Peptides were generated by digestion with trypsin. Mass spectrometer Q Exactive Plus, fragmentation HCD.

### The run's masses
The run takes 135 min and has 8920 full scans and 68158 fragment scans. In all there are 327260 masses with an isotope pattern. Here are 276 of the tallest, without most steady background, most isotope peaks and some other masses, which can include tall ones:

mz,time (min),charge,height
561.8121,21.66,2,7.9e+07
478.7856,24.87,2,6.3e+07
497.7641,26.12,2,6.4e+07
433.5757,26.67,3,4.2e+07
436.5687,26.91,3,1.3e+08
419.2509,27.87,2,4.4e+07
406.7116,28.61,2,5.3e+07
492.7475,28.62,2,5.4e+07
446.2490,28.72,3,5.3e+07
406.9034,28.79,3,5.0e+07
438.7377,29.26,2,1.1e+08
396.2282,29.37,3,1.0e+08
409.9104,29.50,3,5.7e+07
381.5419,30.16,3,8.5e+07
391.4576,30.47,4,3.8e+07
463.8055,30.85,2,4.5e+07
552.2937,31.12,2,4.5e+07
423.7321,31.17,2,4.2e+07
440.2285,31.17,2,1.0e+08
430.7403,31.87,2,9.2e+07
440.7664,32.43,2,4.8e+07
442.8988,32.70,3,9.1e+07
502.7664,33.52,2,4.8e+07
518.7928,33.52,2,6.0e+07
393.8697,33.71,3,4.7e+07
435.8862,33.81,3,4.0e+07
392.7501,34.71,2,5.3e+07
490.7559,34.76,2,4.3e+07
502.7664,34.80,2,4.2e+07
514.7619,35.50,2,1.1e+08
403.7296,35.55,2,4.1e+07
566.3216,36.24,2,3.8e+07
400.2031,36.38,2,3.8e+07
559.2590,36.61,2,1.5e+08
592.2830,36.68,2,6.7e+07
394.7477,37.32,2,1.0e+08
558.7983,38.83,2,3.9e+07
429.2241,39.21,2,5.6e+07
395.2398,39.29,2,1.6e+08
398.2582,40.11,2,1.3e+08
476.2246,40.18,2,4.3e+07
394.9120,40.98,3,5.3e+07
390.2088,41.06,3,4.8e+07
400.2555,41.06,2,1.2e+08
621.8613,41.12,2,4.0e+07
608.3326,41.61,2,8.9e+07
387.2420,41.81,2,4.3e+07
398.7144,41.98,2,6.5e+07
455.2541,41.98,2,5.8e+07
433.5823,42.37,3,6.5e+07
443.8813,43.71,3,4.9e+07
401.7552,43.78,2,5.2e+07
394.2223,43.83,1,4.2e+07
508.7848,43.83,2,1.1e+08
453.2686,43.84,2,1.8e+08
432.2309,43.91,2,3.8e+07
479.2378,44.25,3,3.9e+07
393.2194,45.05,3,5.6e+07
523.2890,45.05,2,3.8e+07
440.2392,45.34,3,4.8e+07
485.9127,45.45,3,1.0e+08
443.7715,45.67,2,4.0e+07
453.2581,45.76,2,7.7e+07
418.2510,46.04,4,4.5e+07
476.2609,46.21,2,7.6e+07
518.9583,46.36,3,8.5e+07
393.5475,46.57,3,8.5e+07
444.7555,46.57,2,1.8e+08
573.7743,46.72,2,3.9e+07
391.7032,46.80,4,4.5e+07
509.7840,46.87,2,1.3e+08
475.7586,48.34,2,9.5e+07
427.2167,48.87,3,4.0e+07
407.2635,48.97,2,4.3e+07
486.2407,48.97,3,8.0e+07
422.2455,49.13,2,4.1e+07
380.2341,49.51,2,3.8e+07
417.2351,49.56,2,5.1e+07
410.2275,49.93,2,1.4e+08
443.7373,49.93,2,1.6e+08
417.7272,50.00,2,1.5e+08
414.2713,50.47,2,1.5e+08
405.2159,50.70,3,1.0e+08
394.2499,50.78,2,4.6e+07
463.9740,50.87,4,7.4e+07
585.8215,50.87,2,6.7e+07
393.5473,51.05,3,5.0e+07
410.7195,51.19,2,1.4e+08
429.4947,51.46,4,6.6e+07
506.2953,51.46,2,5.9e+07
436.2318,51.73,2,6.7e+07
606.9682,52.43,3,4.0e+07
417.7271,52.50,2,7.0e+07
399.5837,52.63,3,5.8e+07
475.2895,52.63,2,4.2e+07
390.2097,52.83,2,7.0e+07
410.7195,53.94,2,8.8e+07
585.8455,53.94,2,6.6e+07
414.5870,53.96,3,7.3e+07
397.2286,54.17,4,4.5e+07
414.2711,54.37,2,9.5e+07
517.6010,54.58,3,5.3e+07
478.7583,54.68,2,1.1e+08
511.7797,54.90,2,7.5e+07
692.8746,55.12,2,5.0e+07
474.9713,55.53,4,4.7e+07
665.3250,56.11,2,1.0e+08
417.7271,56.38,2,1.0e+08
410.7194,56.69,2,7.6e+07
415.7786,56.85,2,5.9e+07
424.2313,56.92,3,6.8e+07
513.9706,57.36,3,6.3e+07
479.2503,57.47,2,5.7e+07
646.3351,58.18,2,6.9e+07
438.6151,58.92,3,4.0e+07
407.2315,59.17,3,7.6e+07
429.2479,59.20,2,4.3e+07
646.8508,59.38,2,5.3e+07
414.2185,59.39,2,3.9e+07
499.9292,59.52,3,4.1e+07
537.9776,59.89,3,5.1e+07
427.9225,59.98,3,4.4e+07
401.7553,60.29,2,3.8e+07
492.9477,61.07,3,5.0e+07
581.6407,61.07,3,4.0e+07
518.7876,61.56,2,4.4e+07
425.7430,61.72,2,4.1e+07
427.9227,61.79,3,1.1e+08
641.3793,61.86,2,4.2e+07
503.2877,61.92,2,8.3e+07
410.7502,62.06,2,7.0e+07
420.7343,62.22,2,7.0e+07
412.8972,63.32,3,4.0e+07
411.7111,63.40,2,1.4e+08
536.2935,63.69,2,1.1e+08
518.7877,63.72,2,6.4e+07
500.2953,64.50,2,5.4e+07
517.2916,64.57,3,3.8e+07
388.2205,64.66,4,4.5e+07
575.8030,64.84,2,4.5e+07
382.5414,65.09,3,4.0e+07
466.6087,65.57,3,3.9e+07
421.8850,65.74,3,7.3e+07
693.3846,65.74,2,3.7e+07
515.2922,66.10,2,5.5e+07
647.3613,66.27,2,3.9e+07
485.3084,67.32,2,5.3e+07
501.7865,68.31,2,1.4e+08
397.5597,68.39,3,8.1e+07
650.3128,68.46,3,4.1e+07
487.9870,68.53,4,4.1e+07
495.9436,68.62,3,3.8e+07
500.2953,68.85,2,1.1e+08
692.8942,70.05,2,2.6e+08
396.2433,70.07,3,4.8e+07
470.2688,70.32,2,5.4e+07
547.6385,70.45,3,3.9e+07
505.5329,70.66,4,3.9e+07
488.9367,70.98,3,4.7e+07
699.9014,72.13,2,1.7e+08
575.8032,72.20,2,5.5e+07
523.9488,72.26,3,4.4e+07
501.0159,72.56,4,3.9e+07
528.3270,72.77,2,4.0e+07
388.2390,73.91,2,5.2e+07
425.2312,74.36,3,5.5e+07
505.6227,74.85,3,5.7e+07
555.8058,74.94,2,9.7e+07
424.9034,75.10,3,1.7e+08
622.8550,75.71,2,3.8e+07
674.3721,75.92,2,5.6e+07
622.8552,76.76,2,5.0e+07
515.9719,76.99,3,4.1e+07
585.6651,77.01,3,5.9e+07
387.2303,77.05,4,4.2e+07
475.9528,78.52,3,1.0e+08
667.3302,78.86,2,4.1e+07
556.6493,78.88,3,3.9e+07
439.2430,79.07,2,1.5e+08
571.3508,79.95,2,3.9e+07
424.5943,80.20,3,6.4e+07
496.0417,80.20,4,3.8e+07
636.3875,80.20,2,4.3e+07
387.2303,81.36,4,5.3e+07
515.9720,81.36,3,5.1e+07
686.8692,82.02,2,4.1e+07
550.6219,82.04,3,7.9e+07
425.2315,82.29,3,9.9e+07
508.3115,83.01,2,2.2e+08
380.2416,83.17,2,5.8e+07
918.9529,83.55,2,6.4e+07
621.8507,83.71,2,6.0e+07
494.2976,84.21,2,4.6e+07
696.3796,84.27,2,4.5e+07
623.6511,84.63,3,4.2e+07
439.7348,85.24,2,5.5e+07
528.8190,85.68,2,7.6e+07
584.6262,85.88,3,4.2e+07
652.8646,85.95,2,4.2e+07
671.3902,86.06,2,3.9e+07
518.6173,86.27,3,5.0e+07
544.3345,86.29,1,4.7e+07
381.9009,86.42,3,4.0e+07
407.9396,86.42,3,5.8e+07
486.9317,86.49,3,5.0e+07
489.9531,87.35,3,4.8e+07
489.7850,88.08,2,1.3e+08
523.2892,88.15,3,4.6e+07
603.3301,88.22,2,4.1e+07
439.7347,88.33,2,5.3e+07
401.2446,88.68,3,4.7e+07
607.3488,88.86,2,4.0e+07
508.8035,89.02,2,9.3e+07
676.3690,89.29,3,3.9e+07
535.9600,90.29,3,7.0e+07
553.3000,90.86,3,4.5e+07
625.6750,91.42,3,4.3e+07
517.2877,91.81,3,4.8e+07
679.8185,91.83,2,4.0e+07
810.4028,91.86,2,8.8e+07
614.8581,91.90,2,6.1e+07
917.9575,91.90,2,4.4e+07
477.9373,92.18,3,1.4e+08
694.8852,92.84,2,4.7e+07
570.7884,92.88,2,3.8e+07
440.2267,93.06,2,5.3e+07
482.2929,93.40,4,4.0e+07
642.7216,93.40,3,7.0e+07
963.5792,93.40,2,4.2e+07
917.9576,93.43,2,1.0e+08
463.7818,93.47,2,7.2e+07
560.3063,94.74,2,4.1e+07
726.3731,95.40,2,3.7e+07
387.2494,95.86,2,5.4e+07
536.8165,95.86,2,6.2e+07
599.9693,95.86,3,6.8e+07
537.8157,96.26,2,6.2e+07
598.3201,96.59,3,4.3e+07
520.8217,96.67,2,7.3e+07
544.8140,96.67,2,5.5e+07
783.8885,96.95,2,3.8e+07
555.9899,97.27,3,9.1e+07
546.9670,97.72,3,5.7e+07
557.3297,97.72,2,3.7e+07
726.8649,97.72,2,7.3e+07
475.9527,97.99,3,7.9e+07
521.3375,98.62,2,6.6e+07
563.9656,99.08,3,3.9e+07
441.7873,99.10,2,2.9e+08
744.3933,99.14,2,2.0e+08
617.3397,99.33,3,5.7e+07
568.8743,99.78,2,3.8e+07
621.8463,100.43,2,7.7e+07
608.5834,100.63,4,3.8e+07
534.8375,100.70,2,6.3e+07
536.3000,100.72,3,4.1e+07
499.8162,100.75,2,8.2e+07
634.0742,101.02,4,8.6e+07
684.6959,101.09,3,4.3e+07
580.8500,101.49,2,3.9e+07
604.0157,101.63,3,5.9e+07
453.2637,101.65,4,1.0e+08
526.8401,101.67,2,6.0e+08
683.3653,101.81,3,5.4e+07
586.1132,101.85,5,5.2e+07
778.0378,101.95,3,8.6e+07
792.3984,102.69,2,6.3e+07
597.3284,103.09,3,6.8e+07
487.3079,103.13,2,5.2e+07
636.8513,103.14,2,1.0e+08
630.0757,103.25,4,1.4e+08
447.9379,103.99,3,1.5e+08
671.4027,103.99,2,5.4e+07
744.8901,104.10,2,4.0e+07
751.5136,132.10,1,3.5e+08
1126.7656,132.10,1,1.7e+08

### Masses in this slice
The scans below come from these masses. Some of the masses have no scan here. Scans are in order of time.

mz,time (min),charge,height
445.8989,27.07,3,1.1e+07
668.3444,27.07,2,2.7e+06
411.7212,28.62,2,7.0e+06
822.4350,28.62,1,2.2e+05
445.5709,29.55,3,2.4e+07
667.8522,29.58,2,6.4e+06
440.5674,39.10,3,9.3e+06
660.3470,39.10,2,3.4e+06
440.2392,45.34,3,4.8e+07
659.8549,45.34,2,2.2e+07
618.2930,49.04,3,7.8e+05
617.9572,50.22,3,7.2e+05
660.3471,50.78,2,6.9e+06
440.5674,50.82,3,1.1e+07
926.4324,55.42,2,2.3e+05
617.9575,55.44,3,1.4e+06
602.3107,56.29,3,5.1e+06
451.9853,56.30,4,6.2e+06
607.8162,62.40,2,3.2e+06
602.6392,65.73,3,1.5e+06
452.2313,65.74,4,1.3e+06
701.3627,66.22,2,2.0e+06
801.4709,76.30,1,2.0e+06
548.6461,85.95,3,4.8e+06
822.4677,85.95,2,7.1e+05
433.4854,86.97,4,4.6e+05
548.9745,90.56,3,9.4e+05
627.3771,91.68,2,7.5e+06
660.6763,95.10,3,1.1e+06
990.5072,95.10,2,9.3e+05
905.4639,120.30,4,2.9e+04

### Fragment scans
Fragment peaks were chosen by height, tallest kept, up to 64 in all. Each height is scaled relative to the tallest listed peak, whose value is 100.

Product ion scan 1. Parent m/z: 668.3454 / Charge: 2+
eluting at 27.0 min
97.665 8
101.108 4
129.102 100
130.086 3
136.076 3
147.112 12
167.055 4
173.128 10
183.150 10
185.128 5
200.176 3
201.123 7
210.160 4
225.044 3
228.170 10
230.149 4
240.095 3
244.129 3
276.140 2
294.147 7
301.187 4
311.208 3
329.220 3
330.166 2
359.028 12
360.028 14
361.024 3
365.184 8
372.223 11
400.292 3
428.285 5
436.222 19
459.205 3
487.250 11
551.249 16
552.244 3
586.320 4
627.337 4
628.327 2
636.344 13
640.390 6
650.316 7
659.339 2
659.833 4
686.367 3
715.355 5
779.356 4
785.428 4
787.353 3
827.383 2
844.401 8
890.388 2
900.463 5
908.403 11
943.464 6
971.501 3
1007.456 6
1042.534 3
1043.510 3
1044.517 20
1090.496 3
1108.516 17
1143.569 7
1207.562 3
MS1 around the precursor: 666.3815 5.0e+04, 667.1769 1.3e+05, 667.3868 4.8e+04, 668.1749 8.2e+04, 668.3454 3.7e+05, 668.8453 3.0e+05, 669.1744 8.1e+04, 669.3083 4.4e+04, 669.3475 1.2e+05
Shortlist:
1) KVTVEEVN(deam)AAM(ox)K, probability 0.99
Peaks accounted for: 101.108 (a1), 129.102 (y1-H2O), 130.086 (y1-NH3), 147.112 (y1), 200.176 (a2), 210.160 (b2-H2O), 228.170 (b2), 230.149 (y2-CH4SO), 294.147 (y2), 301.187 (y3-CH4SO), 311.208 (b3-H2O), 329.220 (b3), 330.166 (int. TVE), 365.184 (y3), 372.223 (y4-CH4SO), 400.292 (a4), 428.285 (b4), 436.222 (y4), 459.205 (int. TVEE), 487.250 (y5-CH4SO), 551.249 (y5), 586.320 (y6-CH4SO), 636.344 (parent-CH4SO++), 650.316 (y6), 659.339 (parent-H2O++), 659.833 (parent-NH3++), 686.367 (b6), 715.355 (y7-CH4SO), 779.356 (y7), 844.401 (y8-CH4SO), 890.388 (y8-H2O), 900.463 (b8), 908.403 (y8), 943.464 (y9-CH4SO), 971.501 (b9), 1042.534 (b10), 1044.517 (y10-CH4SO), 1090.496 (y10-H2O), 1108.516 (y10)

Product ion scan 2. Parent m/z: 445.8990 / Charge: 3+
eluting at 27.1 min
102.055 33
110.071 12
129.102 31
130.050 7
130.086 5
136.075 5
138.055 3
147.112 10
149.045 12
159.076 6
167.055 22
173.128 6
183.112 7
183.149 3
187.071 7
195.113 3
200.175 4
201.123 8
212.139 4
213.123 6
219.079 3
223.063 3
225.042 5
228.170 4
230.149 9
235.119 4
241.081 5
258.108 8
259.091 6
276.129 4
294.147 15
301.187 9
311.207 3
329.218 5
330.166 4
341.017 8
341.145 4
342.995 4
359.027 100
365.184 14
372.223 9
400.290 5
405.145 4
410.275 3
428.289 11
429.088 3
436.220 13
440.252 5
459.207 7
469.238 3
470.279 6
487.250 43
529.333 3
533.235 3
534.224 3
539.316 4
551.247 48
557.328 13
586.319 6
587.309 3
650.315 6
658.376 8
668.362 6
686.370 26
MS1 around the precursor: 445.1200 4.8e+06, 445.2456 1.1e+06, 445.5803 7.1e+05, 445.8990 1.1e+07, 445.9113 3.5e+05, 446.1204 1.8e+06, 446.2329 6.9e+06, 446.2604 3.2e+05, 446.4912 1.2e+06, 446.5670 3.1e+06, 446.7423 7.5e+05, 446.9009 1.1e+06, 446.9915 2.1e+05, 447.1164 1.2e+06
Same neutral mass as scan 1, at another charge and at about the same time. The peaks in common include that scan's b4, b6, y1, y2, y3, y4, y5 and y6.
Shortlist:
1) KVTVEEVN(deam)AAM(ox)K, probability 0.99
Peaks accounted for: 102.055 (E immonium), 129.102 (y1-H2O), 130.086 (y1-NH3), 147.112 (y1), 200.175 (a2), 228.170 (b2), 230.149 (y2-CH4SO), 258.108 (int. N(deam)AA), 276.129 (y5++), 294.147 (y2), 301.187 (y3-CH4SO), 311.207 (b3-H2O), 329.218 (b3), 330.166 (int. TVE), 365.184 (y3), 372.223 (y4-CH4SO), 400.290 (a4), 405.145 (int. N(deam)AAM(ox)), 410.275 (b4-H2O), 428.289 (b4), 436.220 (y4), 459.207 (int. TVEE), 487.250 (y5-CH4SO), 529.333 (a5), 534.224 (y5-NH3), 539.316 (b5-H2O), 551.247 (y5), 557.328 (b5), 586.319 (y6-CH4SO), 650.315 (y6), 658.376 (a6), 668.362 (b6-H2O), 686.370 (b6)

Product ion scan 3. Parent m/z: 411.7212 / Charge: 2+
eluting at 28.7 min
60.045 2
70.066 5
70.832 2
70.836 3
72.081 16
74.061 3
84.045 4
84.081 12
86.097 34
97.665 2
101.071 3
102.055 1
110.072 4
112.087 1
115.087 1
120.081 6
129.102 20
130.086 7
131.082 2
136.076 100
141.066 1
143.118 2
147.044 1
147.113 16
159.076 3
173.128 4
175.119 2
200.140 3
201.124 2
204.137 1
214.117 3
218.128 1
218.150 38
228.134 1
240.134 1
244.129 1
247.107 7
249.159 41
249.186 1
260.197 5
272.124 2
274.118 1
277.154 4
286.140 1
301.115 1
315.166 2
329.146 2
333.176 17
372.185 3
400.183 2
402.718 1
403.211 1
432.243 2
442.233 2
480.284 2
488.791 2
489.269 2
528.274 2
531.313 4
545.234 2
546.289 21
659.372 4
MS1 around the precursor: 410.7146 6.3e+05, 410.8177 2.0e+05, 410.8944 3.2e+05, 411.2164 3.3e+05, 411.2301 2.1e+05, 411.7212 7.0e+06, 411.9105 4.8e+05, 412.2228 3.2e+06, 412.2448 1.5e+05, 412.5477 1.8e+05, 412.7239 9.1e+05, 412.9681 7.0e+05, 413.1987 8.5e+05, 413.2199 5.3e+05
Shortlist:
1) YLGGVN(deam)AK, probability 0.99
Peaks accounted for: 72.081 (V immonium), 84.081 (K-NH3 immonium), 86.097 (L/I immonium), 129.102 (y1-H2O), 130.086 (y1-NH3), 136.076 (Y immonium), 147.113 (y1), 200.140 (y2-H2O), 201.124 (y2-NH3), 214.117 (int. GGV), 218.150 (y2), 228.134 (int. LGG), 249.159 (a2), 272.124 (int. GVN(deam)), 277.154 (b2), 286.140 (int. VN(deam)A), 315.166 (y3-H2O), 329.146 (int. GGVN(deam)), 333.176 (y3), 402.718 (parent-H2O++), 403.211 (parent-NH3++), 432.243 (y4), 489.269 (y5), 546.289 (y6), 659.372 (y7)

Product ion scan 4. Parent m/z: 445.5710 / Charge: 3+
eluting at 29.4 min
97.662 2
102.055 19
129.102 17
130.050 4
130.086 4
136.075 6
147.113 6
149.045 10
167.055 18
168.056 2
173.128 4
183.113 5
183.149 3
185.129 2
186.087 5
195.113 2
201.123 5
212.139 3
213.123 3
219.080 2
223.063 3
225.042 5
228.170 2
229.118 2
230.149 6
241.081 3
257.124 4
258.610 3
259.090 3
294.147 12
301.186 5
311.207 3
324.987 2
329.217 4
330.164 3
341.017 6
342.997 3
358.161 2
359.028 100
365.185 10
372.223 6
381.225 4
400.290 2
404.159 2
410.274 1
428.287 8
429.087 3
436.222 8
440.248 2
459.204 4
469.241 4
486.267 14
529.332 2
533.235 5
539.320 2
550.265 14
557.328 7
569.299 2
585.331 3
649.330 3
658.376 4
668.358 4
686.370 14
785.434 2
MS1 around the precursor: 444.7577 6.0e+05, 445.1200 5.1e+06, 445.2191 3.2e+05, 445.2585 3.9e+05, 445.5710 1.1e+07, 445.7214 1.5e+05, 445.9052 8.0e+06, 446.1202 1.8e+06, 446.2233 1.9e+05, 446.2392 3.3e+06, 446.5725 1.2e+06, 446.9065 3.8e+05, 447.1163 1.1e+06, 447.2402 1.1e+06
Compared with scan 2, this peptide measures about 0.98 Da lighter. The peaks in common include that scan's b3, b4, b5, b6, y1, y2, y3 and y4. Moved by the same mass: scan 2's y5 to 550.265, y6 to 649.330.
Shortlist:
1) KVTVEEVNAAM(ox)K, probability 0.99
Peaks accounted for: 102.055 (E immonium), 129.102 (y1-H2O), 130.086 (y1-NH3), 147.113 (y1), 228.170 (b2), 230.149 (y2-CH4SO), 257.124 (int. NAA), 294.147 (y2), 301.186 (y3-CH4SO), 311.207 (b3-H2O), 329.217 (b3), 330.164 (int. TVE), 358.161 (int. VEE), 365.185 (y3), 372.223 (y4-CH4SO), 400.290 (a4), 404.159 (int. NAAM(ox)), 410.274 (b4-H2O), 428.287 (b4), 436.222 (y4), 459.204 (int. TVEE), 486.267 (y5-CH4SO), 529.332 (a5), 533.235 (y5-NH3), 539.320 (b5-H2O), 550.265 (y5), 557.328 (b5), 585.331 (y6-CH4SO), 649.330 (y6), 658.376 (a6), 668.358 (b6-H2O), 686.370 (b6), 785.434 (b7)

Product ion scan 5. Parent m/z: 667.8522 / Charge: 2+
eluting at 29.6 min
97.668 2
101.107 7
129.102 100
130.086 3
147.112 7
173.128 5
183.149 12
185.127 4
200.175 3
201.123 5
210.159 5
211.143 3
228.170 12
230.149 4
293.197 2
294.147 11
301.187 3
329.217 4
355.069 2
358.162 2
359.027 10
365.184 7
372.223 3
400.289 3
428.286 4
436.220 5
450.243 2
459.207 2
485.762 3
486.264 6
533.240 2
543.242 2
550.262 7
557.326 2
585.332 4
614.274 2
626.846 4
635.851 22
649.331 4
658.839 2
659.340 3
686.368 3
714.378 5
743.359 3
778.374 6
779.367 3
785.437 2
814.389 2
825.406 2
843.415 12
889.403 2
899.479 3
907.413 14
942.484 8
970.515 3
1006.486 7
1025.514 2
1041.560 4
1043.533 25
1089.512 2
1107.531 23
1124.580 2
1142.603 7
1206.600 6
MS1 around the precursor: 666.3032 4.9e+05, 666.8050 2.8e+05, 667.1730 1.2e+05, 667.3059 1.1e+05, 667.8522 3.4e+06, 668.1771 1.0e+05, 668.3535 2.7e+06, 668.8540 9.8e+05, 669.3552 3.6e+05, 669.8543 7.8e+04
The same neutral mass as scan 4, at another charge and at about the same time. Recurring here: scan 4's b6, b7, y1, y2, y3, y4, y5 and y6.
Shortlist:
1) KVTVEEVNAAM(ox)K, probability 0.99
Peaks accounted for: 101.107 (a1), 129.102 (y1-H2O), 130.086 (y1-NH3), 147.112 (y1), 200.175 (a2), 210.159 (b2-H2O), 211.143 (b2-NH3), 228.170 (b2), 230.149 (y2-CH4SO), 294.147 (y2), 301.187 (y3-CH4SO), 329.217 (b3), 358.162 (int. VEE), 365.184 (y3), 372.223 (y4-CH4SO), 400.289 (a4), 428.286 (b4), 436.220 (y4), 450.243 (b8++), 459.207 (int. TVEE), 485.762 (b9++), 486.264 (y5-CH4SO), 533.240 (y5-NH3), 550.262 (y5), 557.326 (b5), 585.332 (y6-CH4SO), 635.851 (parent-CH4SO++), 649.331 (y6), 658.839 (parent-H2O++), 659.340 (parent-NH3++), 686.368 (b6), 714.378 (y7-CH4SO), 778.374 (y7), 785.437 (b7), 843.415 (y8-CH4SO), 889.403 (y8-H2O), 899.479 (b8), 907.413 (y8), 942.484 (y9-CH4SO), 970.515 (b9), 1006.486 (y9), 1041.560 (b10), 1043.533 (y10-CH4SO), 1089.512 (y10-H2O), 1107.531 (y10), 1142.603 (y11-CH4SO), 1206.600 (y11)

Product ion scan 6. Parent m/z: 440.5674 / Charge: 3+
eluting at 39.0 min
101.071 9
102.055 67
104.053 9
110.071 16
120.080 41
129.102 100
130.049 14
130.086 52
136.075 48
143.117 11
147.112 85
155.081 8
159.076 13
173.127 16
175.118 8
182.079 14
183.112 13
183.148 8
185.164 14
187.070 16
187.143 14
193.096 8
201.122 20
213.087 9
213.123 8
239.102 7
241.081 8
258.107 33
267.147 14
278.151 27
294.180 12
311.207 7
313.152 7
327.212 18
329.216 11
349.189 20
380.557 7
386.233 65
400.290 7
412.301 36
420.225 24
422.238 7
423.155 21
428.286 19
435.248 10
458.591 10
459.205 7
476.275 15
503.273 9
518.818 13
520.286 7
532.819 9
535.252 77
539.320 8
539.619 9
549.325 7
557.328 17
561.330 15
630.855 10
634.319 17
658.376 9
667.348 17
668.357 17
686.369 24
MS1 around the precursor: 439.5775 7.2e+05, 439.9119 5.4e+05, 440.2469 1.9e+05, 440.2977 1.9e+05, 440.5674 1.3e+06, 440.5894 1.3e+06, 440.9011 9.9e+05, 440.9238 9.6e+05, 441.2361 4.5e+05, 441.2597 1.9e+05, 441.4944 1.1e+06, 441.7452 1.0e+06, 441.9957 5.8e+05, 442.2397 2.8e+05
Against scan 2, the neutral mass is about 15.99 Da lighter. Recurring here: that scan's b3, b4, b5, b6 and y1. Shifted by that mass: that scan's y2 to 278.151, y3 to 349.189, y4 to 420.225, y5 to 535.252, y6 to 634.319.
Shortlist:
1) KVTVEEVN(deam)AAMK, probability 0.99
Peaks accounted for: 102.055 (E immonium), 104.053 (M immonium), 129.102 (y1-H2O), 130.086 (y1-NH3), 147.112 (y1), 258.107 (int. N(deam)AA), 278.151 (y2), 311.207 (b3-H2O), 329.216 (b3), 349.189 (y3), 400.290 (a4), 420.225 (y4), 428.286 (b4), 459.205 (int. TVEE), 535.252 (y5), 539.320 (b5-H2O), 557.328 (b5), 634.319 (y6), 658.376 (a6), 668.357 (b6-H2O), 686.369 (b6)

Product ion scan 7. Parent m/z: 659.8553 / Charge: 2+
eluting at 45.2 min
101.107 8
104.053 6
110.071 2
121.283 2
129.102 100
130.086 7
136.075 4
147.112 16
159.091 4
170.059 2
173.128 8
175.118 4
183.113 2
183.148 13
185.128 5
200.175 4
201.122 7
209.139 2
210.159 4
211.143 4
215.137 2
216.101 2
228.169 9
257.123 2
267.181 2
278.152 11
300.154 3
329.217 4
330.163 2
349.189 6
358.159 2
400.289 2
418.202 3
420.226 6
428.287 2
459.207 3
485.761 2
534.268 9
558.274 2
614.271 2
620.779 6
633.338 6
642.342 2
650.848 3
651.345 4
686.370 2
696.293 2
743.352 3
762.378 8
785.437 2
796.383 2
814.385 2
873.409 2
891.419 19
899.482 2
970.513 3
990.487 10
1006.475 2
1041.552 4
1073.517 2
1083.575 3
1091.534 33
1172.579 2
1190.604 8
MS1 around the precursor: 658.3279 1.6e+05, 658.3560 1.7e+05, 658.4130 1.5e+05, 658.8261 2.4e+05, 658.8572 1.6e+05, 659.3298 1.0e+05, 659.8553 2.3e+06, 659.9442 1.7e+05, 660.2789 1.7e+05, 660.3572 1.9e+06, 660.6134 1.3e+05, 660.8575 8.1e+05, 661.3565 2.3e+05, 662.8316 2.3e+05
Relative to scan 6, the neutral mass is about 0.98 Da lighter. Recurring here: scan 6's b3, b4, b6, y1, y2, y3 and y4. Shifted by that mass: scan 6's y5 to 534.268, y6 to 633.338.
Shortlist:
1) KVTVEEVNAAMK, probability 0.99
Peaks accounted for: 101.107 (a1), 104.053 (M immonium), 129.102 (y1-H2O), 130.086 (y1-NH3), 147.112 (y1), 173.128 (int. VT-CO), 183.113 (int. VT-H2O), 200.175 (a2), 201.122 (int. VT), 210.159 (b2-H2O), 211.143 (b2-NH3), 228.169 (b2), 257.123 (int. NAA), 278.152 (y2), 329.217 (b3), 330.163 (int. TVE), 349.189 (y3), 358.159 (int. VEE), 400.289 (a4), 420.226 (y4), 428.287 (b4), 459.207 (int. TVEE), 485.761 (b9++), 534.268 (y5), 633.338 (y6), 650.848 (parent-H2O++), 651.345 (parent-NH3++), 686.370 (b6), 762.378 (y7), 785.437 (b7), 873.409 (y8-H2O), 891.419 (y8), 899.482 (b8), 970.513 (b9), 990.487 (y9), 1041.552 (b10), 1073.517 (y10-H2O), 1091.534 (y10), 1190.604 (y11)

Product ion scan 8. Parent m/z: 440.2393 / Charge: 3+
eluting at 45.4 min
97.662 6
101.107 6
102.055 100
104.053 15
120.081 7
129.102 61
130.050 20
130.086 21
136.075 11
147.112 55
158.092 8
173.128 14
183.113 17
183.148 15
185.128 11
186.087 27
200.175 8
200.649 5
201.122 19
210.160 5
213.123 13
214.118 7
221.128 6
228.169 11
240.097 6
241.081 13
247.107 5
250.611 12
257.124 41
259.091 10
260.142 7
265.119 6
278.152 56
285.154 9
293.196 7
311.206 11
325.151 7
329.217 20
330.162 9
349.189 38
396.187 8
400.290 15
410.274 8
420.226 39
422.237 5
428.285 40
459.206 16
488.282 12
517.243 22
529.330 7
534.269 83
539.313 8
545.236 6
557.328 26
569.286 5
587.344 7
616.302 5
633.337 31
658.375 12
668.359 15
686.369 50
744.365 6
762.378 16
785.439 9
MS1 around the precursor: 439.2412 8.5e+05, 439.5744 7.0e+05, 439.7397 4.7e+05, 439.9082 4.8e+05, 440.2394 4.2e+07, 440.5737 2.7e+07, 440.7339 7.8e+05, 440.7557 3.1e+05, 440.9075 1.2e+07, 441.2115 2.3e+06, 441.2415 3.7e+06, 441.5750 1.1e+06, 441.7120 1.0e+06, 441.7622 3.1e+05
The same neutral mass as scan 7, in a different charge state and at about the same time. The peaks in common include that scan's b7, y1, y2, y3, y4, y5, y6 and y7.
Shortlist:
1) KVTVEEVNAAMK, probability 0.99
Peaks accounted for: 101.107 (a1), 102.055 (E immonium), 104.053 (M immonium), 129.102 (y1-H2O), 130.086 (y1-NH3), 147.112 (y1), 158.092 (int. NA-CO), 173.128 (int. VT-CO), 183.113 (int. VT-H2O), 186.087 (int. NA), 200.175 (a2), 201.122 (int. VT), 210.160 (b2-H2O), 214.118 (int. VN), 228.169 (b2), 241.081 (int. EE-H2O), 257.124 (int. NAA), 259.091 (int. EE), 260.142 (y2-H2O), 278.152 (y2), 285.154 (int. VNA), 311.206 (b3-H2O), 329.217 (b3), 330.162 (int. TVE), 349.189 (y3), 400.290 (a4), 410.274 (b4-H2O), 420.226 (y4), 428.285 (b4), 459.206 (int. TVEE), 517.243 (y5-NH3), 529.330 (a5), 534.269 (y5), 539.313 (b5-H2O), 557.328 (b5), 633.337 (y6), 658.375 (a6), 668.359 (b6-H2O), 686.369 (b6), 744.365 (y7-H2O), 762.378 (y7), 785.439 (b7)

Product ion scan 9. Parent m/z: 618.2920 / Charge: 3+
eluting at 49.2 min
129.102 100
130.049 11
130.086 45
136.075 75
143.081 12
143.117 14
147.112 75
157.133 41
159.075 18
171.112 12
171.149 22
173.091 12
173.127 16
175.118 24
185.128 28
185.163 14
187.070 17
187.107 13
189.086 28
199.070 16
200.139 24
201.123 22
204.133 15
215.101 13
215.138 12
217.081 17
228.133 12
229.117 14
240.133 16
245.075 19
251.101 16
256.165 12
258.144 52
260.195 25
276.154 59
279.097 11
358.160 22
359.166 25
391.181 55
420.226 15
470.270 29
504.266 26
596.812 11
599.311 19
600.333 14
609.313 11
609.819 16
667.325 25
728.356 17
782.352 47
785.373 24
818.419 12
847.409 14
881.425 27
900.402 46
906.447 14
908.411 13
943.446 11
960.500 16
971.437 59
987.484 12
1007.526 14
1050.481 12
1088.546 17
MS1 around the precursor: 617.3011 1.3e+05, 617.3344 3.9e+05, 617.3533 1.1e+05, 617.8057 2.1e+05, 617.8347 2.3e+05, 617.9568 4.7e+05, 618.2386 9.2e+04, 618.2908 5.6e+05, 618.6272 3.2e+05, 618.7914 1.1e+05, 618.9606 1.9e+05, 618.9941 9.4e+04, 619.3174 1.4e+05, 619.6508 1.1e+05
Shortlist:
1) VVRDEEGDAVDYIN(deam)EK isolated at M+1, probability 0.90
Peaks accounted for: 129.102 (y1-H2O), 130.086 (y1-NH3), 136.075 (Y immonium), 143.117 (int. AV-CO), 147.112 (y1), 159.075 (int. EG-CO), 171.112 (int. AV), 171.149 (a2), 187.070 (int. EG), 187.107 (int. VD-CO), 201.123 (int. IN(deam)-CO), 215.101 (int. VD), 217.081 (int. DE-CO), 229.117 (int. IN(deam)), 245.075 (int. DE), 251.101 (int. DY-CO), 258.144 (y2-H2O), 276.154 (y2), 279.097 (int. DY), 358.160 (int. IN(deam)E), 391.181 (y3), 470.270 (b4), 504.266 (y4), 599.311 (b5), 667.325 (y5), 728.356 (b6), 782.352 (y6), 785.373 (b7), 881.425 (y7), 900.402 (b8), 943.446 (a9), 971.437 (b9)

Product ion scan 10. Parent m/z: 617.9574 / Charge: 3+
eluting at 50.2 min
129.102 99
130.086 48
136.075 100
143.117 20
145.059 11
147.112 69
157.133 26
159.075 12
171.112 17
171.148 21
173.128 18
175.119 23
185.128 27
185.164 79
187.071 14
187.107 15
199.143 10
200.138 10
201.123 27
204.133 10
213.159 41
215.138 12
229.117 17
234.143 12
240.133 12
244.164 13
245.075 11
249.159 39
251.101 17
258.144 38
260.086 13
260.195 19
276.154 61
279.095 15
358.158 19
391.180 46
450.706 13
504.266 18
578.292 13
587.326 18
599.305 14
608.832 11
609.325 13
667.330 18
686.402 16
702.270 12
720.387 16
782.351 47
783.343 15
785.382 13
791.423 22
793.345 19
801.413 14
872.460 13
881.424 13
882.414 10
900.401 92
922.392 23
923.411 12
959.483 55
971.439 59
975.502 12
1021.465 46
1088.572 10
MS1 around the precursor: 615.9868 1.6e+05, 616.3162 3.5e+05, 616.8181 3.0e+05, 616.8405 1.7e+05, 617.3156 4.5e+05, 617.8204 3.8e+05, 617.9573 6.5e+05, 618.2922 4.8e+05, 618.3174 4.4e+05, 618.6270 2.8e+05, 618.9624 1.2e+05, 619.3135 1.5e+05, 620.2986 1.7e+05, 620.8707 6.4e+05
Shortlist:
1) VVRDEEGDAVDYIN(deam)EK, probability 0.99
Peaks accounted for: 129.102 (y1-H2O), 130.086 (y1-NH3), 136.075 (Y immonium), 143.117 (int. AV-CO), 147.112 (y1), 159.075 (int. EG-CO), 171.112 (int. AV), 171.148 (a2), 187.071 (int. EG), 199.143 (b2), 201.123 (int. IN(deam)-CO), 229.117 (int. IN(deam)), 245.075 (int. DE), 251.101 (int. DY-CO), 258.144 (y2-H2O), 276.154 (y2), 279.095 (int. DY), 358.158 (int. IN(deam)E), 391.180 (y3), 450.706 (b8++), 504.266 (y4), 599.305 (b5), 667.330 (y5), 782.351 (y6), 785.382 (b7), 881.424 (y7), 900.401 (b8), 971.439 (b9)

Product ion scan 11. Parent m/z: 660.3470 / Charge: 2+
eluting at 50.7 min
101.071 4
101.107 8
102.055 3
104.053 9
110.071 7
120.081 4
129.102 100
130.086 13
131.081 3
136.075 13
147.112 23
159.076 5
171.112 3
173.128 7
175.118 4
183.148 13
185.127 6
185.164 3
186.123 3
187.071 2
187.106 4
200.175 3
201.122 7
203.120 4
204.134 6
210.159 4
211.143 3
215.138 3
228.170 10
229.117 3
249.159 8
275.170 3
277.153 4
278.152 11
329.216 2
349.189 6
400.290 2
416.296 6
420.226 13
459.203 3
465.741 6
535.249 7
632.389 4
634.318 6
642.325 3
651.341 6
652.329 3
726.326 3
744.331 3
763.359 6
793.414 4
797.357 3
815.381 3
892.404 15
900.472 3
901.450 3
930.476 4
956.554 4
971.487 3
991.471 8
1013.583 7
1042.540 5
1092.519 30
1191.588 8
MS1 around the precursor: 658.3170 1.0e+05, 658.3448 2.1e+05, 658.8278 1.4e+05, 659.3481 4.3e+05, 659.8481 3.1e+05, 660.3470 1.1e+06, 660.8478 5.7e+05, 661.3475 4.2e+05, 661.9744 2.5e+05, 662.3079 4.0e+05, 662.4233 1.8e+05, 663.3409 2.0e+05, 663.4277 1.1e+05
Same neutral mass as scan 6, at another charge, but 12 min later. Shared peaks include scan 6's b3, y1, y2, y3, y4, y5 and y6.
Shortlist:
1) KVTVEEVN(deam)AAMK, probability 0.99
Peaks accounted for: 101.107 (a1), 102.055 (E immonium), 104.053 (M immonium), 129.102 (y1-H2O), 130.086 (y1-NH3), 147.112 (y1), 159.076 (int. N(deam)A-CO), 173.128 (int. VT-CO), 187.071 (int. N(deam)A), 200.175 (a2), 201.122 (int. VT), 210.159 (b2-H2O), 211.143 (b2-NH3), 228.170 (b2), 229.117 (int. VE), 278.152 (y2), 329.216 (b3), 349.189 (y3), 420.226 (y4), 459.203 (int. TVEE), 535.249 (y5), 634.318 (y6), 651.341 (parent-H2O++), 763.359 (y7), 892.404 (y8), 900.472 (b8), 991.471 (y9), 1042.540 (b10), 1092.519 (y10), 1191.588 (y11)

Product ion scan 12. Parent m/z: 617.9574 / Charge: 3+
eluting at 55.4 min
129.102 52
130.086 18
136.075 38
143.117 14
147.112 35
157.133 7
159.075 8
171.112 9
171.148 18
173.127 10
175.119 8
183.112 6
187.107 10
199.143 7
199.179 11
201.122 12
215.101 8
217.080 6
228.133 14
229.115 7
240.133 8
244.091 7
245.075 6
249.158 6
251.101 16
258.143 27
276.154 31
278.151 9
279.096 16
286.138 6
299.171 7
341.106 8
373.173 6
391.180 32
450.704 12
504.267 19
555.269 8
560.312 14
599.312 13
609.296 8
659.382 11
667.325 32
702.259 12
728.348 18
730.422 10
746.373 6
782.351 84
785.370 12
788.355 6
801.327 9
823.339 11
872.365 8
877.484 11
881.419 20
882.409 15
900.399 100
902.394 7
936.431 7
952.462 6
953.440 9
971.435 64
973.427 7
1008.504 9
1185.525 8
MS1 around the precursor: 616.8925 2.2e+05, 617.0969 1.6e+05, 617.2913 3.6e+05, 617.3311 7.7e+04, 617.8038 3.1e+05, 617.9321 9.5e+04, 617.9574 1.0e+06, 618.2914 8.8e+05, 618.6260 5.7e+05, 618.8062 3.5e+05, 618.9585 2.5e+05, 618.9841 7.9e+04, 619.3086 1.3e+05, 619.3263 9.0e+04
Same precursor as scan 10, but 5 min later. The peaks in common include that scan's b9, y1, y2, y3, y4, y5, y6 and y7.
Shortlist:
1) VVRDEEGDAVDYIN(deam)EK, probability 0.99
Peaks accounted for: 129.102 (y1-H2O), 130.086 (y1-NH3), 136.075 (Y immonium), 143.117 (int. AV-CO), 147.112 (y1), 171.112 (int. AV), 171.148 (a2), 187.107 (int. VD-CO), 199.143 (b2), 201.122 (int. IN(deam)-CO), 215.101 (int. VD), 217.080 (int. DE-CO), 229.115 (int. IN(deam)), 244.091 (int. GDA), 245.075 (int. DE), 251.101 (int. DY-CO), 258.143 (y2-H2O), 276.154 (y2), 279.096 (int. DY), 286.138 (int. DAV), 373.173 (y3-H2O), 391.180 (y3), 450.704 (b8++), 504.267 (y4), 599.312 (b5), 667.325 (y5), 728.348 (b6), 782.351 (y6), 785.370 (b7), 881.419 (y7), 900.399 (b8), 952.462 (y8), 971.435 (b9), 1185.525 (b11)

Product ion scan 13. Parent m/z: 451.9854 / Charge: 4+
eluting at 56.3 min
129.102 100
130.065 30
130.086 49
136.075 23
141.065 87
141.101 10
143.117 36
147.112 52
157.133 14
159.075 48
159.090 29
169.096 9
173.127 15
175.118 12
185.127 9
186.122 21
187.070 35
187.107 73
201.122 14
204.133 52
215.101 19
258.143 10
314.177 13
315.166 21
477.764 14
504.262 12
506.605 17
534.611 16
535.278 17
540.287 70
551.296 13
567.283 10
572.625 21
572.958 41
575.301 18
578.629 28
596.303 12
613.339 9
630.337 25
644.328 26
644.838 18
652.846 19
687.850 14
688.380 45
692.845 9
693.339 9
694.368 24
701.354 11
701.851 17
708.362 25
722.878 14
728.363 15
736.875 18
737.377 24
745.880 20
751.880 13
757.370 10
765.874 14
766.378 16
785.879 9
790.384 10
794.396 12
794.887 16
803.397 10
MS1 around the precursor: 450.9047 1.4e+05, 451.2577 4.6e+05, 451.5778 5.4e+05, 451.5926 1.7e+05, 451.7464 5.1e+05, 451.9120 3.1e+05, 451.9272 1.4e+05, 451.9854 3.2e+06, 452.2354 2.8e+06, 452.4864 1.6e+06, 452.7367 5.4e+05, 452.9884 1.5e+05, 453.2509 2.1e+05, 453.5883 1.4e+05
Shortlist:
1) ADTGRLANANRFWQGK, probability 0.99
Peaks accounted for: 129.102 (y1-H2O), 130.086 (y1-NH3), 147.112 (y1), 159.075 (a2), 159.090 (W immonium), 186.122 (y2-H2O), 187.070 (b2), 187.107 (y2-NH3), 204.133 (y2), 315.166 (y3-NH3), 506.605 (y13+++), 540.287 (y14+++), 578.629 (y15+++), 596.303 (y10++), 644.328 (b12++), 652.846 (y11++), 728.363 (b13-H2O++)

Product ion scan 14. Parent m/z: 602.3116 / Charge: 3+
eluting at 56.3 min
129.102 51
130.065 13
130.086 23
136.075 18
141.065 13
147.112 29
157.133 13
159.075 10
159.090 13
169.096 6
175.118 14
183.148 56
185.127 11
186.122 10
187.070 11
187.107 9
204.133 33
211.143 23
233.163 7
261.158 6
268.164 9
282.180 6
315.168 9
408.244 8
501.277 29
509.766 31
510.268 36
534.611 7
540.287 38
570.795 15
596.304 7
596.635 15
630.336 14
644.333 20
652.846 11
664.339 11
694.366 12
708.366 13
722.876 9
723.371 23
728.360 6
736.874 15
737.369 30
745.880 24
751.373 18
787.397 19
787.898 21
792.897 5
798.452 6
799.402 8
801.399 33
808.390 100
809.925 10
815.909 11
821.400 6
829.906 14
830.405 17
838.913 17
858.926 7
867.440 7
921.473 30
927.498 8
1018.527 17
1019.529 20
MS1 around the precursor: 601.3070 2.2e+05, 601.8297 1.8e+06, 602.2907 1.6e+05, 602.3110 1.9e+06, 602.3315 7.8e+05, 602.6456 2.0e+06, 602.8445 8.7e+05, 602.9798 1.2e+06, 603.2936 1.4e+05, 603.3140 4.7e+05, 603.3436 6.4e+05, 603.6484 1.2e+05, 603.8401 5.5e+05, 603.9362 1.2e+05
Same neutral mass as scan 13, at another charge and at about the same time. Shared peaks include scan 13's b2, b12++, y1, y2, y10++, y11++ and y14+++.
Shortlist:
1) ADTGRLANANRFWQGK, probability 0.99
Peaks accounted for: 129.102 (y1-H2O), 130.086 (y1-NH3), 147.112 (y1), 159.075 (a2), 159.090 (W immonium), 186.122 (y2-H2O), 187.070 (b2), 187.107 (y2-NH3), 204.133 (y2), 315.168 (y3-NH3), 540.287 (y14+++), 570.795 (b11++), 596.304 (y10++), 596.635 (parent-NH3+++), 644.333 (b12++), 652.846 (y11++), 728.360 (b13-H2O++), 737.369 (b13++), 799.402 (b8), 801.399 (b14++), 809.925 (y14++), 821.400 (b15-NH3++), 829.906 (b15++), 830.405 (b15++ isotope), 858.926 (y15-NH3++), 867.440 (y15++)

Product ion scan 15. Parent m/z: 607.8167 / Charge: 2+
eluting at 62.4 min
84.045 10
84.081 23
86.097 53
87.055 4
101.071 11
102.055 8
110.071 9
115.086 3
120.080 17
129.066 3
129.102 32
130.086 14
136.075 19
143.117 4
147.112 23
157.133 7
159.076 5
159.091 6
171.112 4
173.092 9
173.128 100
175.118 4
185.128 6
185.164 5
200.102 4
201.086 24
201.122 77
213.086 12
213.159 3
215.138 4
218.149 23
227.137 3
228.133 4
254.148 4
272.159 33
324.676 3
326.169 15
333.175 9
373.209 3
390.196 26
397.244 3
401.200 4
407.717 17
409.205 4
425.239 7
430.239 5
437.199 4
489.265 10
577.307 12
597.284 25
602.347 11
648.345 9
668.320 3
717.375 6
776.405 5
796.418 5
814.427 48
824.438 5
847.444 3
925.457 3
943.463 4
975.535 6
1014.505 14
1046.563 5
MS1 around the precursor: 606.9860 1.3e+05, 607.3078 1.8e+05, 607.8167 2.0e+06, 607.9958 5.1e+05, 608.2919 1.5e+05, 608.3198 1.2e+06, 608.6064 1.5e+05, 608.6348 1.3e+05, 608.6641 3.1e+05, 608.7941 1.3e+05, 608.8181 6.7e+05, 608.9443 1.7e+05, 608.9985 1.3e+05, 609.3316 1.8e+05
Shortlist:
1) SLAEPDLVGDAK, probability 0.99
Peaks accounted for: 84.045 (E-H2O immonium), 84.081 (K-NH3 immonium), 86.097 (L/I immonium), 102.055 (E immonium), 129.102 (y1-H2O), 130.086 (y1-NH3), 147.112 (y1), 157.133 (int. LA-CO), 173.092 (int. AE-CO), 173.128 (a2), 185.128 (int. LA), 185.164 (int. LV-CO), 201.086 (int. AE), 201.122 (b2), 213.086 (int. PD), 213.159 (int. LV), 218.149 (y2), 254.148 (b3-H2O), 272.159 (b3), 326.169 (int. PDL), 333.175 (y3), 373.209 (a4), 390.196 (y4), 401.200 (b4), 407.717 (y8++), 425.239 (int. PDLV), 489.265 (y5), 597.284 (int. PDLVGD), 602.347 (y6), 717.375 (y7), 796.418 (y8-H2O), 814.427 (y8), 925.457 (y9-H2O), 943.463 (y9), 1014.505 (y10)

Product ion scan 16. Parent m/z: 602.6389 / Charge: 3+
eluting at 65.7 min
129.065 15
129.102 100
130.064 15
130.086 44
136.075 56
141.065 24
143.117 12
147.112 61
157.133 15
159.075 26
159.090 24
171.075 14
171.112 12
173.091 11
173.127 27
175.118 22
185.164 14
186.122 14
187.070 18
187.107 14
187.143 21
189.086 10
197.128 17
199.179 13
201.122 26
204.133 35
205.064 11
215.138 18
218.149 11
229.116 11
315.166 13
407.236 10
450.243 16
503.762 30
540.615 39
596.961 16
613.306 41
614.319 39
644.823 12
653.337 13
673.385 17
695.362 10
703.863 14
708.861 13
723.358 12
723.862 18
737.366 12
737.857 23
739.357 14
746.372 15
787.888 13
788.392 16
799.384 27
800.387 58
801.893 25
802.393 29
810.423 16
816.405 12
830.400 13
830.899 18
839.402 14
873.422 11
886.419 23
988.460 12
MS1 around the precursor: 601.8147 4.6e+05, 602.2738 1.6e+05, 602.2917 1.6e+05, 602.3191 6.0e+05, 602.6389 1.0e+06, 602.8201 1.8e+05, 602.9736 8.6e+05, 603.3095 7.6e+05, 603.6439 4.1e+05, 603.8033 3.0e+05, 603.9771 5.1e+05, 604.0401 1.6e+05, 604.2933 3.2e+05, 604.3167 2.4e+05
Against scan 14, this peptide measures about 0.98 Da heavier. Recurring here: that scan's b2, y1 and y2. Shifted by that mass, divided by the ion's charge: that scan's b8 to 800.387, b12++ to 644.823, b13++ to 737.857, b14++ to 801.893, b15++ to 830.400.
Shortlist:
1) ADTGRLAN(deam)ANRFWQGK, probability 0.98
Peaks accounted for: 129.102 (y1-H2O), 130.086 (y1-NH3), 147.112 (y1), 159.075 (a2), 159.090 (W immonium), 186.122 (y2-H2O), 187.070 (b2), 187.107 (y2-NH3), 204.133 (y2), 315.166 (y3-NH3), 503.762 (y8++), 540.615 (y14+++), 596.961 (parent-NH3+++), 614.319 (b6), 644.823 (b12++), 653.337 (y11++), 737.857 (b13++), 800.387 (b8), 801.893 (b14++), 802.393 (b14++ isotope), 810.423 (y14++), 830.400 (b15++), 830.899 (b15++ isotope)

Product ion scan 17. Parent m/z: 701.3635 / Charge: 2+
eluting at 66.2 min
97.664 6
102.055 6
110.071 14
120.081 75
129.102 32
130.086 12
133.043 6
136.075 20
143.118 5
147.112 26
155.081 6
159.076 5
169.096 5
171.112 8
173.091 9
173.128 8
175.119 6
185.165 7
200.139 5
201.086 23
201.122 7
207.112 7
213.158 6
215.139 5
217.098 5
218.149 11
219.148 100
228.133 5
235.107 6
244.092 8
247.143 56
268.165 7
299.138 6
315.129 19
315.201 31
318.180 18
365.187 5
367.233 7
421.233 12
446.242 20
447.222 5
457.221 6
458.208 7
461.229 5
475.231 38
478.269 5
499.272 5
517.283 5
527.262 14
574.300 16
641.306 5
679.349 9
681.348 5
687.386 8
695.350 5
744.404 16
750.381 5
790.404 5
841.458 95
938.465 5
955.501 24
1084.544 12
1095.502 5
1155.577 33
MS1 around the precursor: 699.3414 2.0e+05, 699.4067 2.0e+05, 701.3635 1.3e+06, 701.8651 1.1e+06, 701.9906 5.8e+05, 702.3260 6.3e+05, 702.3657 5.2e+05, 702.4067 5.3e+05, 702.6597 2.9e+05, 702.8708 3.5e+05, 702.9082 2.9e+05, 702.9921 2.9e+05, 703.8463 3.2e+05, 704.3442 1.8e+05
Shortlist: unknown

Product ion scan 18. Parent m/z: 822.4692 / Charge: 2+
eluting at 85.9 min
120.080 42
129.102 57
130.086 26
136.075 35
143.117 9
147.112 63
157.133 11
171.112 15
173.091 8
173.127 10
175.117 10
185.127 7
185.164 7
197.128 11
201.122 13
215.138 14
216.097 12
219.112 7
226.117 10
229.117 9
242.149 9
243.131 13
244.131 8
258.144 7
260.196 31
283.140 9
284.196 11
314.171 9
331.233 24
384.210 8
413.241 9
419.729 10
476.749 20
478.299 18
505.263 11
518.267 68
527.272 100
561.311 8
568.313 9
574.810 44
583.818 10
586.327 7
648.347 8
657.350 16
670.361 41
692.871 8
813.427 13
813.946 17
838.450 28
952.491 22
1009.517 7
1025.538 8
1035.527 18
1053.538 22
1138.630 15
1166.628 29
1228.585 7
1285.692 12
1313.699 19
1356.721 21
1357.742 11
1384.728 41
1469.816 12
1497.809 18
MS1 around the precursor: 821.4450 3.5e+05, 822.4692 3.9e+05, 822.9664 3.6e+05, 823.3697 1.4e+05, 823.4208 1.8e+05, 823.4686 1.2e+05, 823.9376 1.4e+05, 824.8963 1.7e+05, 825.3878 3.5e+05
Shortlist:
1) RQAVTNPANTLFAIK, probability 0.90
Peaks accounted for: 120.080 (F immonium), 129.102 (y1-H2O), 130.086 (y1-NH3), 143.117 (int. AV-CO), 147.112 (y1), 157.133 (int. AI-CO), 171.112 (int. AV), 173.127 (int. VT-CO), 185.127 (int. AI), 197.128 (int. TL-H2O), 201.122 (int. VT), 215.138 (int. TL), 216.097 (int. TN), 219.112 (int. FA), 260.196 (y2), 283.140 (int. NPA), 331.233 (y3), 384.210 (b7++), 419.729 (b8++), 476.749 (b9++), 478.299 (y4), 518.267 (b10-H2O++), 527.272 (b10++), 574.810 (b11-H2O++), 583.818 (b11++), 586.327 (y11-H2O++), 648.347 (b12-H2O++), 657.350 (b12++), 670.361 (b6), 692.871 (b13++), 813.946 (parent-NH3++), 838.450 (b8), 952.491 (b9), 1025.538 (a10), 1035.527 (b10-H2O), 1053.538 (b10), 1138.630 (a11), 1166.628 (b11), 1285.692 (a12), 1313.699 (b12), 1384.728 (b13), 1469.816 (y14-H2O), 1497.809 (b14)

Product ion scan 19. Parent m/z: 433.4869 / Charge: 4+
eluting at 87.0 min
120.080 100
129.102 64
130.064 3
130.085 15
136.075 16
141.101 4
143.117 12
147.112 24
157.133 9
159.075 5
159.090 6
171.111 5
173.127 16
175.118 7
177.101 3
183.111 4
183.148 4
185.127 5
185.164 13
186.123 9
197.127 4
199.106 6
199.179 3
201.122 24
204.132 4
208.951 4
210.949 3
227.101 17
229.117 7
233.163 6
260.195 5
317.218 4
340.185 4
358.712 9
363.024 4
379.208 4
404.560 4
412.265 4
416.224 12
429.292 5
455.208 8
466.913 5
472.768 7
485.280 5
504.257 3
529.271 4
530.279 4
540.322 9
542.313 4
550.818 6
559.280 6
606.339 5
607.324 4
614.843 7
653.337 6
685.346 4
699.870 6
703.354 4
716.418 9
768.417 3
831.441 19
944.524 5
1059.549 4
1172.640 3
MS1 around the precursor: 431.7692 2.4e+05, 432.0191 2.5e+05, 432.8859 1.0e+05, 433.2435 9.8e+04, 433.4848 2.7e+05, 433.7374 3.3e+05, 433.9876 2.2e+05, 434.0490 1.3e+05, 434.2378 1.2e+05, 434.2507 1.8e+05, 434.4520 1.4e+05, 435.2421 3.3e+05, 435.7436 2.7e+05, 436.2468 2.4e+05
Shortlist:
1) FGKPEIDIDGLRGWK, probability 0.99
Peaks accounted for: 120.080 (F immonium), 129.102 (y1-H2O), 130.085 (y1-NH3), 143.117 (int. GL-CO), 147.112 (y1), 159.090 (W immonium), 171.111 (int. GL), 177.101 (a2), 186.123 (int. GK), 199.106 (int. PE-CO), 201.122 (int. ID-CO), 227.101 (int. PE), 229.117 (int. ID), 340.185 (int. PEI), 358.712 (y6++), 416.224 (y7++), 455.208 (int. PEID), 466.913 (b13+++), 472.768 (y8++), 530.279 (y9++), 559.280 (b5), 699.870 (b13++), 716.418 (y6), 831.441 (y7), 944.524 (y8), 1059.549 (y9), 1172.640 (y10)

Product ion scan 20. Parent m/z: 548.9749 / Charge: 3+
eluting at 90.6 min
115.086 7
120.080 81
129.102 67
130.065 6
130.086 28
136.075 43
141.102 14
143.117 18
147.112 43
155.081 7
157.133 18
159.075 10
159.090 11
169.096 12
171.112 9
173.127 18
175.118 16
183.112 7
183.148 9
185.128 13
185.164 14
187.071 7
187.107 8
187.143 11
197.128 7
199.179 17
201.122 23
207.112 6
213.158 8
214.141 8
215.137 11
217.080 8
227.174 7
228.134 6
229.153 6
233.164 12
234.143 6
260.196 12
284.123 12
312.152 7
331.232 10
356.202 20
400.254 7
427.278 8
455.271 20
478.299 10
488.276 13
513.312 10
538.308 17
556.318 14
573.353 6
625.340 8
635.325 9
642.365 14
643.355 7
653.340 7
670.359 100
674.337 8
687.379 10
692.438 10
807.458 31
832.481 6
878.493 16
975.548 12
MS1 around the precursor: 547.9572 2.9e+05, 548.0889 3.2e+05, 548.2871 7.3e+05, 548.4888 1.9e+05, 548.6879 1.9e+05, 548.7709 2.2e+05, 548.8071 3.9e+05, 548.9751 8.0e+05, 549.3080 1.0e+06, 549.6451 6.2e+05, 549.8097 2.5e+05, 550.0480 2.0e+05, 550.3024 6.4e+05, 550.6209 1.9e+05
Compared with scan 18, the neutral mass is about 0.98 Da heavier. Shared peaks include scan 18's b6, y1, y2, y3 and y4.
Shortlist:
1) RQAVTNPAN(deam)TLFAIK, probability 0.98
Peaks accounted for: 120.080 (F immonium), 129.102 (y1-H2O), 130.086 (y1-NH3), 141.102 (int. PA-CO), 143.117 (int. AV-CO), 147.112 (y1), 157.133 (int. AI-CO), 159.075 (int. AN(deam)-CO), 169.096 (int. PA), 171.112 (int. AV), 173.127 (int. VT-CO), 183.112 (int. VT-H2O), 185.128 (int. AI), 187.071 (int. AN(deam)), 187.143 (int. TL-CO), 197.128 (int. TL-H2O), 201.122 (int. VT), 215.137 (int. TL), 217.080 (int. N(deam)T), 260.196 (y2), 284.123 (int. PAN(deam)), 331.232 (y3), 356.202 (b3), 427.278 (a4), 455.271 (b4), 478.299 (y4), 488.276 (y9++), 538.308 (b5-H2O), 556.318 (b5), 642.365 (a6), 653.340 (b6-NH3), 670.359 (b6), 807.458 (y7), 878.493 (y8), 975.548 (y9)

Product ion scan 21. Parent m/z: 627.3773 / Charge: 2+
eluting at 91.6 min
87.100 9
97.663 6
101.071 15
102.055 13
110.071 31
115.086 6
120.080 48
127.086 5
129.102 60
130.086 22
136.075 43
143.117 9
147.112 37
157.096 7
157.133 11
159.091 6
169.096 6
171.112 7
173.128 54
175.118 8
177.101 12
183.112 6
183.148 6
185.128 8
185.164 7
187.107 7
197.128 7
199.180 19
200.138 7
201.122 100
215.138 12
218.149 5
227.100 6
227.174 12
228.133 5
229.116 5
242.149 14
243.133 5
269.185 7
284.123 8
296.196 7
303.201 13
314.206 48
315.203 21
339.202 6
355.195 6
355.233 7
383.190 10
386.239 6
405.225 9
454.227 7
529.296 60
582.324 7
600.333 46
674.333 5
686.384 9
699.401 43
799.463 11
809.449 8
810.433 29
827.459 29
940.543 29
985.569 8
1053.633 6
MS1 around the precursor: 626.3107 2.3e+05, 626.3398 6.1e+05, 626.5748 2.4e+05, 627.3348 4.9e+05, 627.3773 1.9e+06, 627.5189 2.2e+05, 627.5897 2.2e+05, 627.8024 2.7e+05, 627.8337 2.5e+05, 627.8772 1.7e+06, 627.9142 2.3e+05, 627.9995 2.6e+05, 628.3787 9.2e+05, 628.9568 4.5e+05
Shortlist:
1) SLLLQVAPEGVK, probability 0.99
Peaks accounted for: 101.071 (Q immonium), 102.055 (E immonium), 129.102 (y1-H2O), 130.086 (y1-NH3), 143.117 (int. VA-CO), 147.112 (y1), 157.096 (int. GV), 169.096 (int. AP), 171.112 (int. VA), 173.128 (a2), 183.112 (b2-H2O), 199.180 (int. LL-CO), 200.138 (int. QV-CO), 201.122 (b2), 227.100 (int. PE), 227.174 (int. LL), 228.133 (int. QV), 242.149 (int. LQ), 284.123 (int. PEG), 296.196 (b3-H2O), 303.201 (y3), 314.206 (b3), 355.233 (int. LLQ), 383.190 (int. PEGV), 405.225 (y8-H2O++), 529.296 (y5), 582.324 (y6-H2O), 600.333 (y6), 699.401 (y7), 809.449 (y8-H2O), 810.433 (y8-NH3), 827.459 (y8), 940.543 (y9), 1053.633 (y10)

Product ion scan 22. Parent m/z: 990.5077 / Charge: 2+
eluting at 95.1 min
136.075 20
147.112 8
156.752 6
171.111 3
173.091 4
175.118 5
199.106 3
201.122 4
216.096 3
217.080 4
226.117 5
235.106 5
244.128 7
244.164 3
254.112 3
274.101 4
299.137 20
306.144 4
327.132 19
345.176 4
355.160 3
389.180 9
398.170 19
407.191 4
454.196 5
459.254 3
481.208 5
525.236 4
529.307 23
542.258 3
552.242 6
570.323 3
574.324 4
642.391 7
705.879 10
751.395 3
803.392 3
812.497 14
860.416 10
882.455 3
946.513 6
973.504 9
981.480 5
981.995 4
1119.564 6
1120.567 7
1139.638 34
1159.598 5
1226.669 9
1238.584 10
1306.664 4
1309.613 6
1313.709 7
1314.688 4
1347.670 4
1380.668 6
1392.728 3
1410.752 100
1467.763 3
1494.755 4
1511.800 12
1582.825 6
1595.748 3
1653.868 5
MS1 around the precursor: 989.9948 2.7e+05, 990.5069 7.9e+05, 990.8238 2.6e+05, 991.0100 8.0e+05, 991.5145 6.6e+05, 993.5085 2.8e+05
Shortlist:
1) YYAATPSSPTEGLLPSVAR, probability 0.99
Peaks accounted for: 136.075 (Y immonium), 171.111 (int. GL), 173.091 (int. AT), 175.118 (y1), 199.106 (int. TP), 226.117 (int. AAT-H2O), 235.106 (int. YA), 244.128 (int. AAT), 299.137 (a2), 306.144 (int. YAA), 327.132 (b2), 398.170 (b3), 407.191 (int. YAAT), 529.307 (y5), 552.242 (b5-H2O), 570.323 (y11++), 642.391 (y6), 705.879 (y14++), 812.497 (y8), 981.995 (parent-NH3++), 1139.638 (y11), 1226.669 (y12), 1313.709 (y13), 1410.752 (y14), 1511.800 (y15), 1582.825 (y16), 1653.868 (y17)
Probable co-eluting peptide: AISESDAFSVIGGGDSAAAVR, 2+, precursor 990.49. Ions: 574.324 (y6), 803.392 (y9), 860.416 (y10), 973.504 (y11), 1159.598 (y13), 1306.664 (y14)

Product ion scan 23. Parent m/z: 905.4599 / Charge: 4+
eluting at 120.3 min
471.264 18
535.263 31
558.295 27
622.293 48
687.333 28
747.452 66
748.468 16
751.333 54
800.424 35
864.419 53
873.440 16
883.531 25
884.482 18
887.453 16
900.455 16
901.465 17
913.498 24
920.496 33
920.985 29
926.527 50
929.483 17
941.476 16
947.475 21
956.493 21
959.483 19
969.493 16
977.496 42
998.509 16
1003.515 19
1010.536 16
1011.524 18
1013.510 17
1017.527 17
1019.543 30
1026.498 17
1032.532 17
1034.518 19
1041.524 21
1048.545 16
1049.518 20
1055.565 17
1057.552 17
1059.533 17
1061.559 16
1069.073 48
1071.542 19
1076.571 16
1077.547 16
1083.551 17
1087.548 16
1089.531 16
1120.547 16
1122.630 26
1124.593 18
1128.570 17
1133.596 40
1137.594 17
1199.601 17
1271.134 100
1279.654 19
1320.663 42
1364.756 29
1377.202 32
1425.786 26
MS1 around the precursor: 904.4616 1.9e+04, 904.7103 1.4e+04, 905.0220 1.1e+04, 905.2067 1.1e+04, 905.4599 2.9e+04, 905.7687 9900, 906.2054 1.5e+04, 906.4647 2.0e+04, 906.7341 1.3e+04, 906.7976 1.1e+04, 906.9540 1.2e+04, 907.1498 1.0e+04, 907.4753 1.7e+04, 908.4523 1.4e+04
Shortlist:
1) STIVDIIGREIIDSRGNPTVEC(cam)DVLLESGVM(ox)GR isolated at M+2, probability 0.90
Peaks accounted for: 471.264 (y5-CH4SO), 535.263 (y5), 558.295 (y6-CH4SO), 622.293 (y6), 687.333 (y7-CH4SO), 751.333 (y7), 800.424 (y8-CH4SO), 864.419 (y8), 900.455 (parent-H2O++++), 913.498 (y9-CH4SO), 920.496 (b17++), 959.483 (y9-H2O), 977.496 (y9), 1010.536 (b19-H2O++), 1019.543 (b19++), 1034.518 (y28+++), 1059.533 (y10-NH3), 1069.073 (b20++), 1076.571 (y10), 1124.593 (b21-H2O++), 1133.596 (b21++), 1271.134 (b23++), 1320.663 (b24++), 1377.202 (b25++), 1425.786 (b13)

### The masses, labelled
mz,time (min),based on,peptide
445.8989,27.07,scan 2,KVTVEEVN(deam)AAM(ox)K
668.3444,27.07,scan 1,KVTVEEVN(deam)AAM(ox)K
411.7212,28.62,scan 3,YLGGVN(deam)AK
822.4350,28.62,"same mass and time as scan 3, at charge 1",YLGGVN(deam)AK
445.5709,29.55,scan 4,KVTVEEVNAAM(ox)K
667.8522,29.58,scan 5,KVTVEEVNAAM(ox)K
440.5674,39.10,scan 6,KVTVEEVN(deam)AAMK
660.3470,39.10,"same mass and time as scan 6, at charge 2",KVTVEEVN(deam)AAMK
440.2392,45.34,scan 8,KVTVEEVNAAMK
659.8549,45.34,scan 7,KVTVEEVNAAMK
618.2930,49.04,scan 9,VVRDEEGDAVDYIN(deam)EK isolated at M+1
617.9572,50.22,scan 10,VVRDEEGDAVDYIN(deam)EK
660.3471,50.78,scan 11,KVTVEEVN(deam)AAMK
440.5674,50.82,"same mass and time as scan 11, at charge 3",KVTVEEVN(deam)AAMK
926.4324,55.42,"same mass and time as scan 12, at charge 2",VVRDEEGDAVDYIN(deam)EK
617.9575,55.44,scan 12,VVRDEEGDAVDYIN(deam)EK
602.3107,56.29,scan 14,ADTGRLANANRFWQGK
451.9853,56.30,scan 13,ADTGRLANANRFWQGK
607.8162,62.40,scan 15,SLAEPDLVGDAK
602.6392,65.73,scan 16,ADTGRLAN(deam)ANRFWQGK
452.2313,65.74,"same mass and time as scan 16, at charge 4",ADTGRLAN(deam)ANRFWQGK
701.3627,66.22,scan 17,unlabelled
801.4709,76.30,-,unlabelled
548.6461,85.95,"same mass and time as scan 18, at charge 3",RQAVTNPANTLFAIK
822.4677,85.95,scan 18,RQAVTNPANTLFAIK
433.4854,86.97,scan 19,FGKPEIDIDGLRGWK
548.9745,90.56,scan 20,RQAVTNPAN(deam)TLFAIK
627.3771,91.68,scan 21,SLLLQVAPEGVK
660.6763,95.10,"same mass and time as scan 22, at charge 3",YYAATPSSPTEGLLPSVAR
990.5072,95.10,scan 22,YYAATPSSPTEGLLPSVAR
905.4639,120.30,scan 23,STIVDIIGREIIDSRGNPTVEC(cam)DVLLESGVM(ox)GR isolated at M+2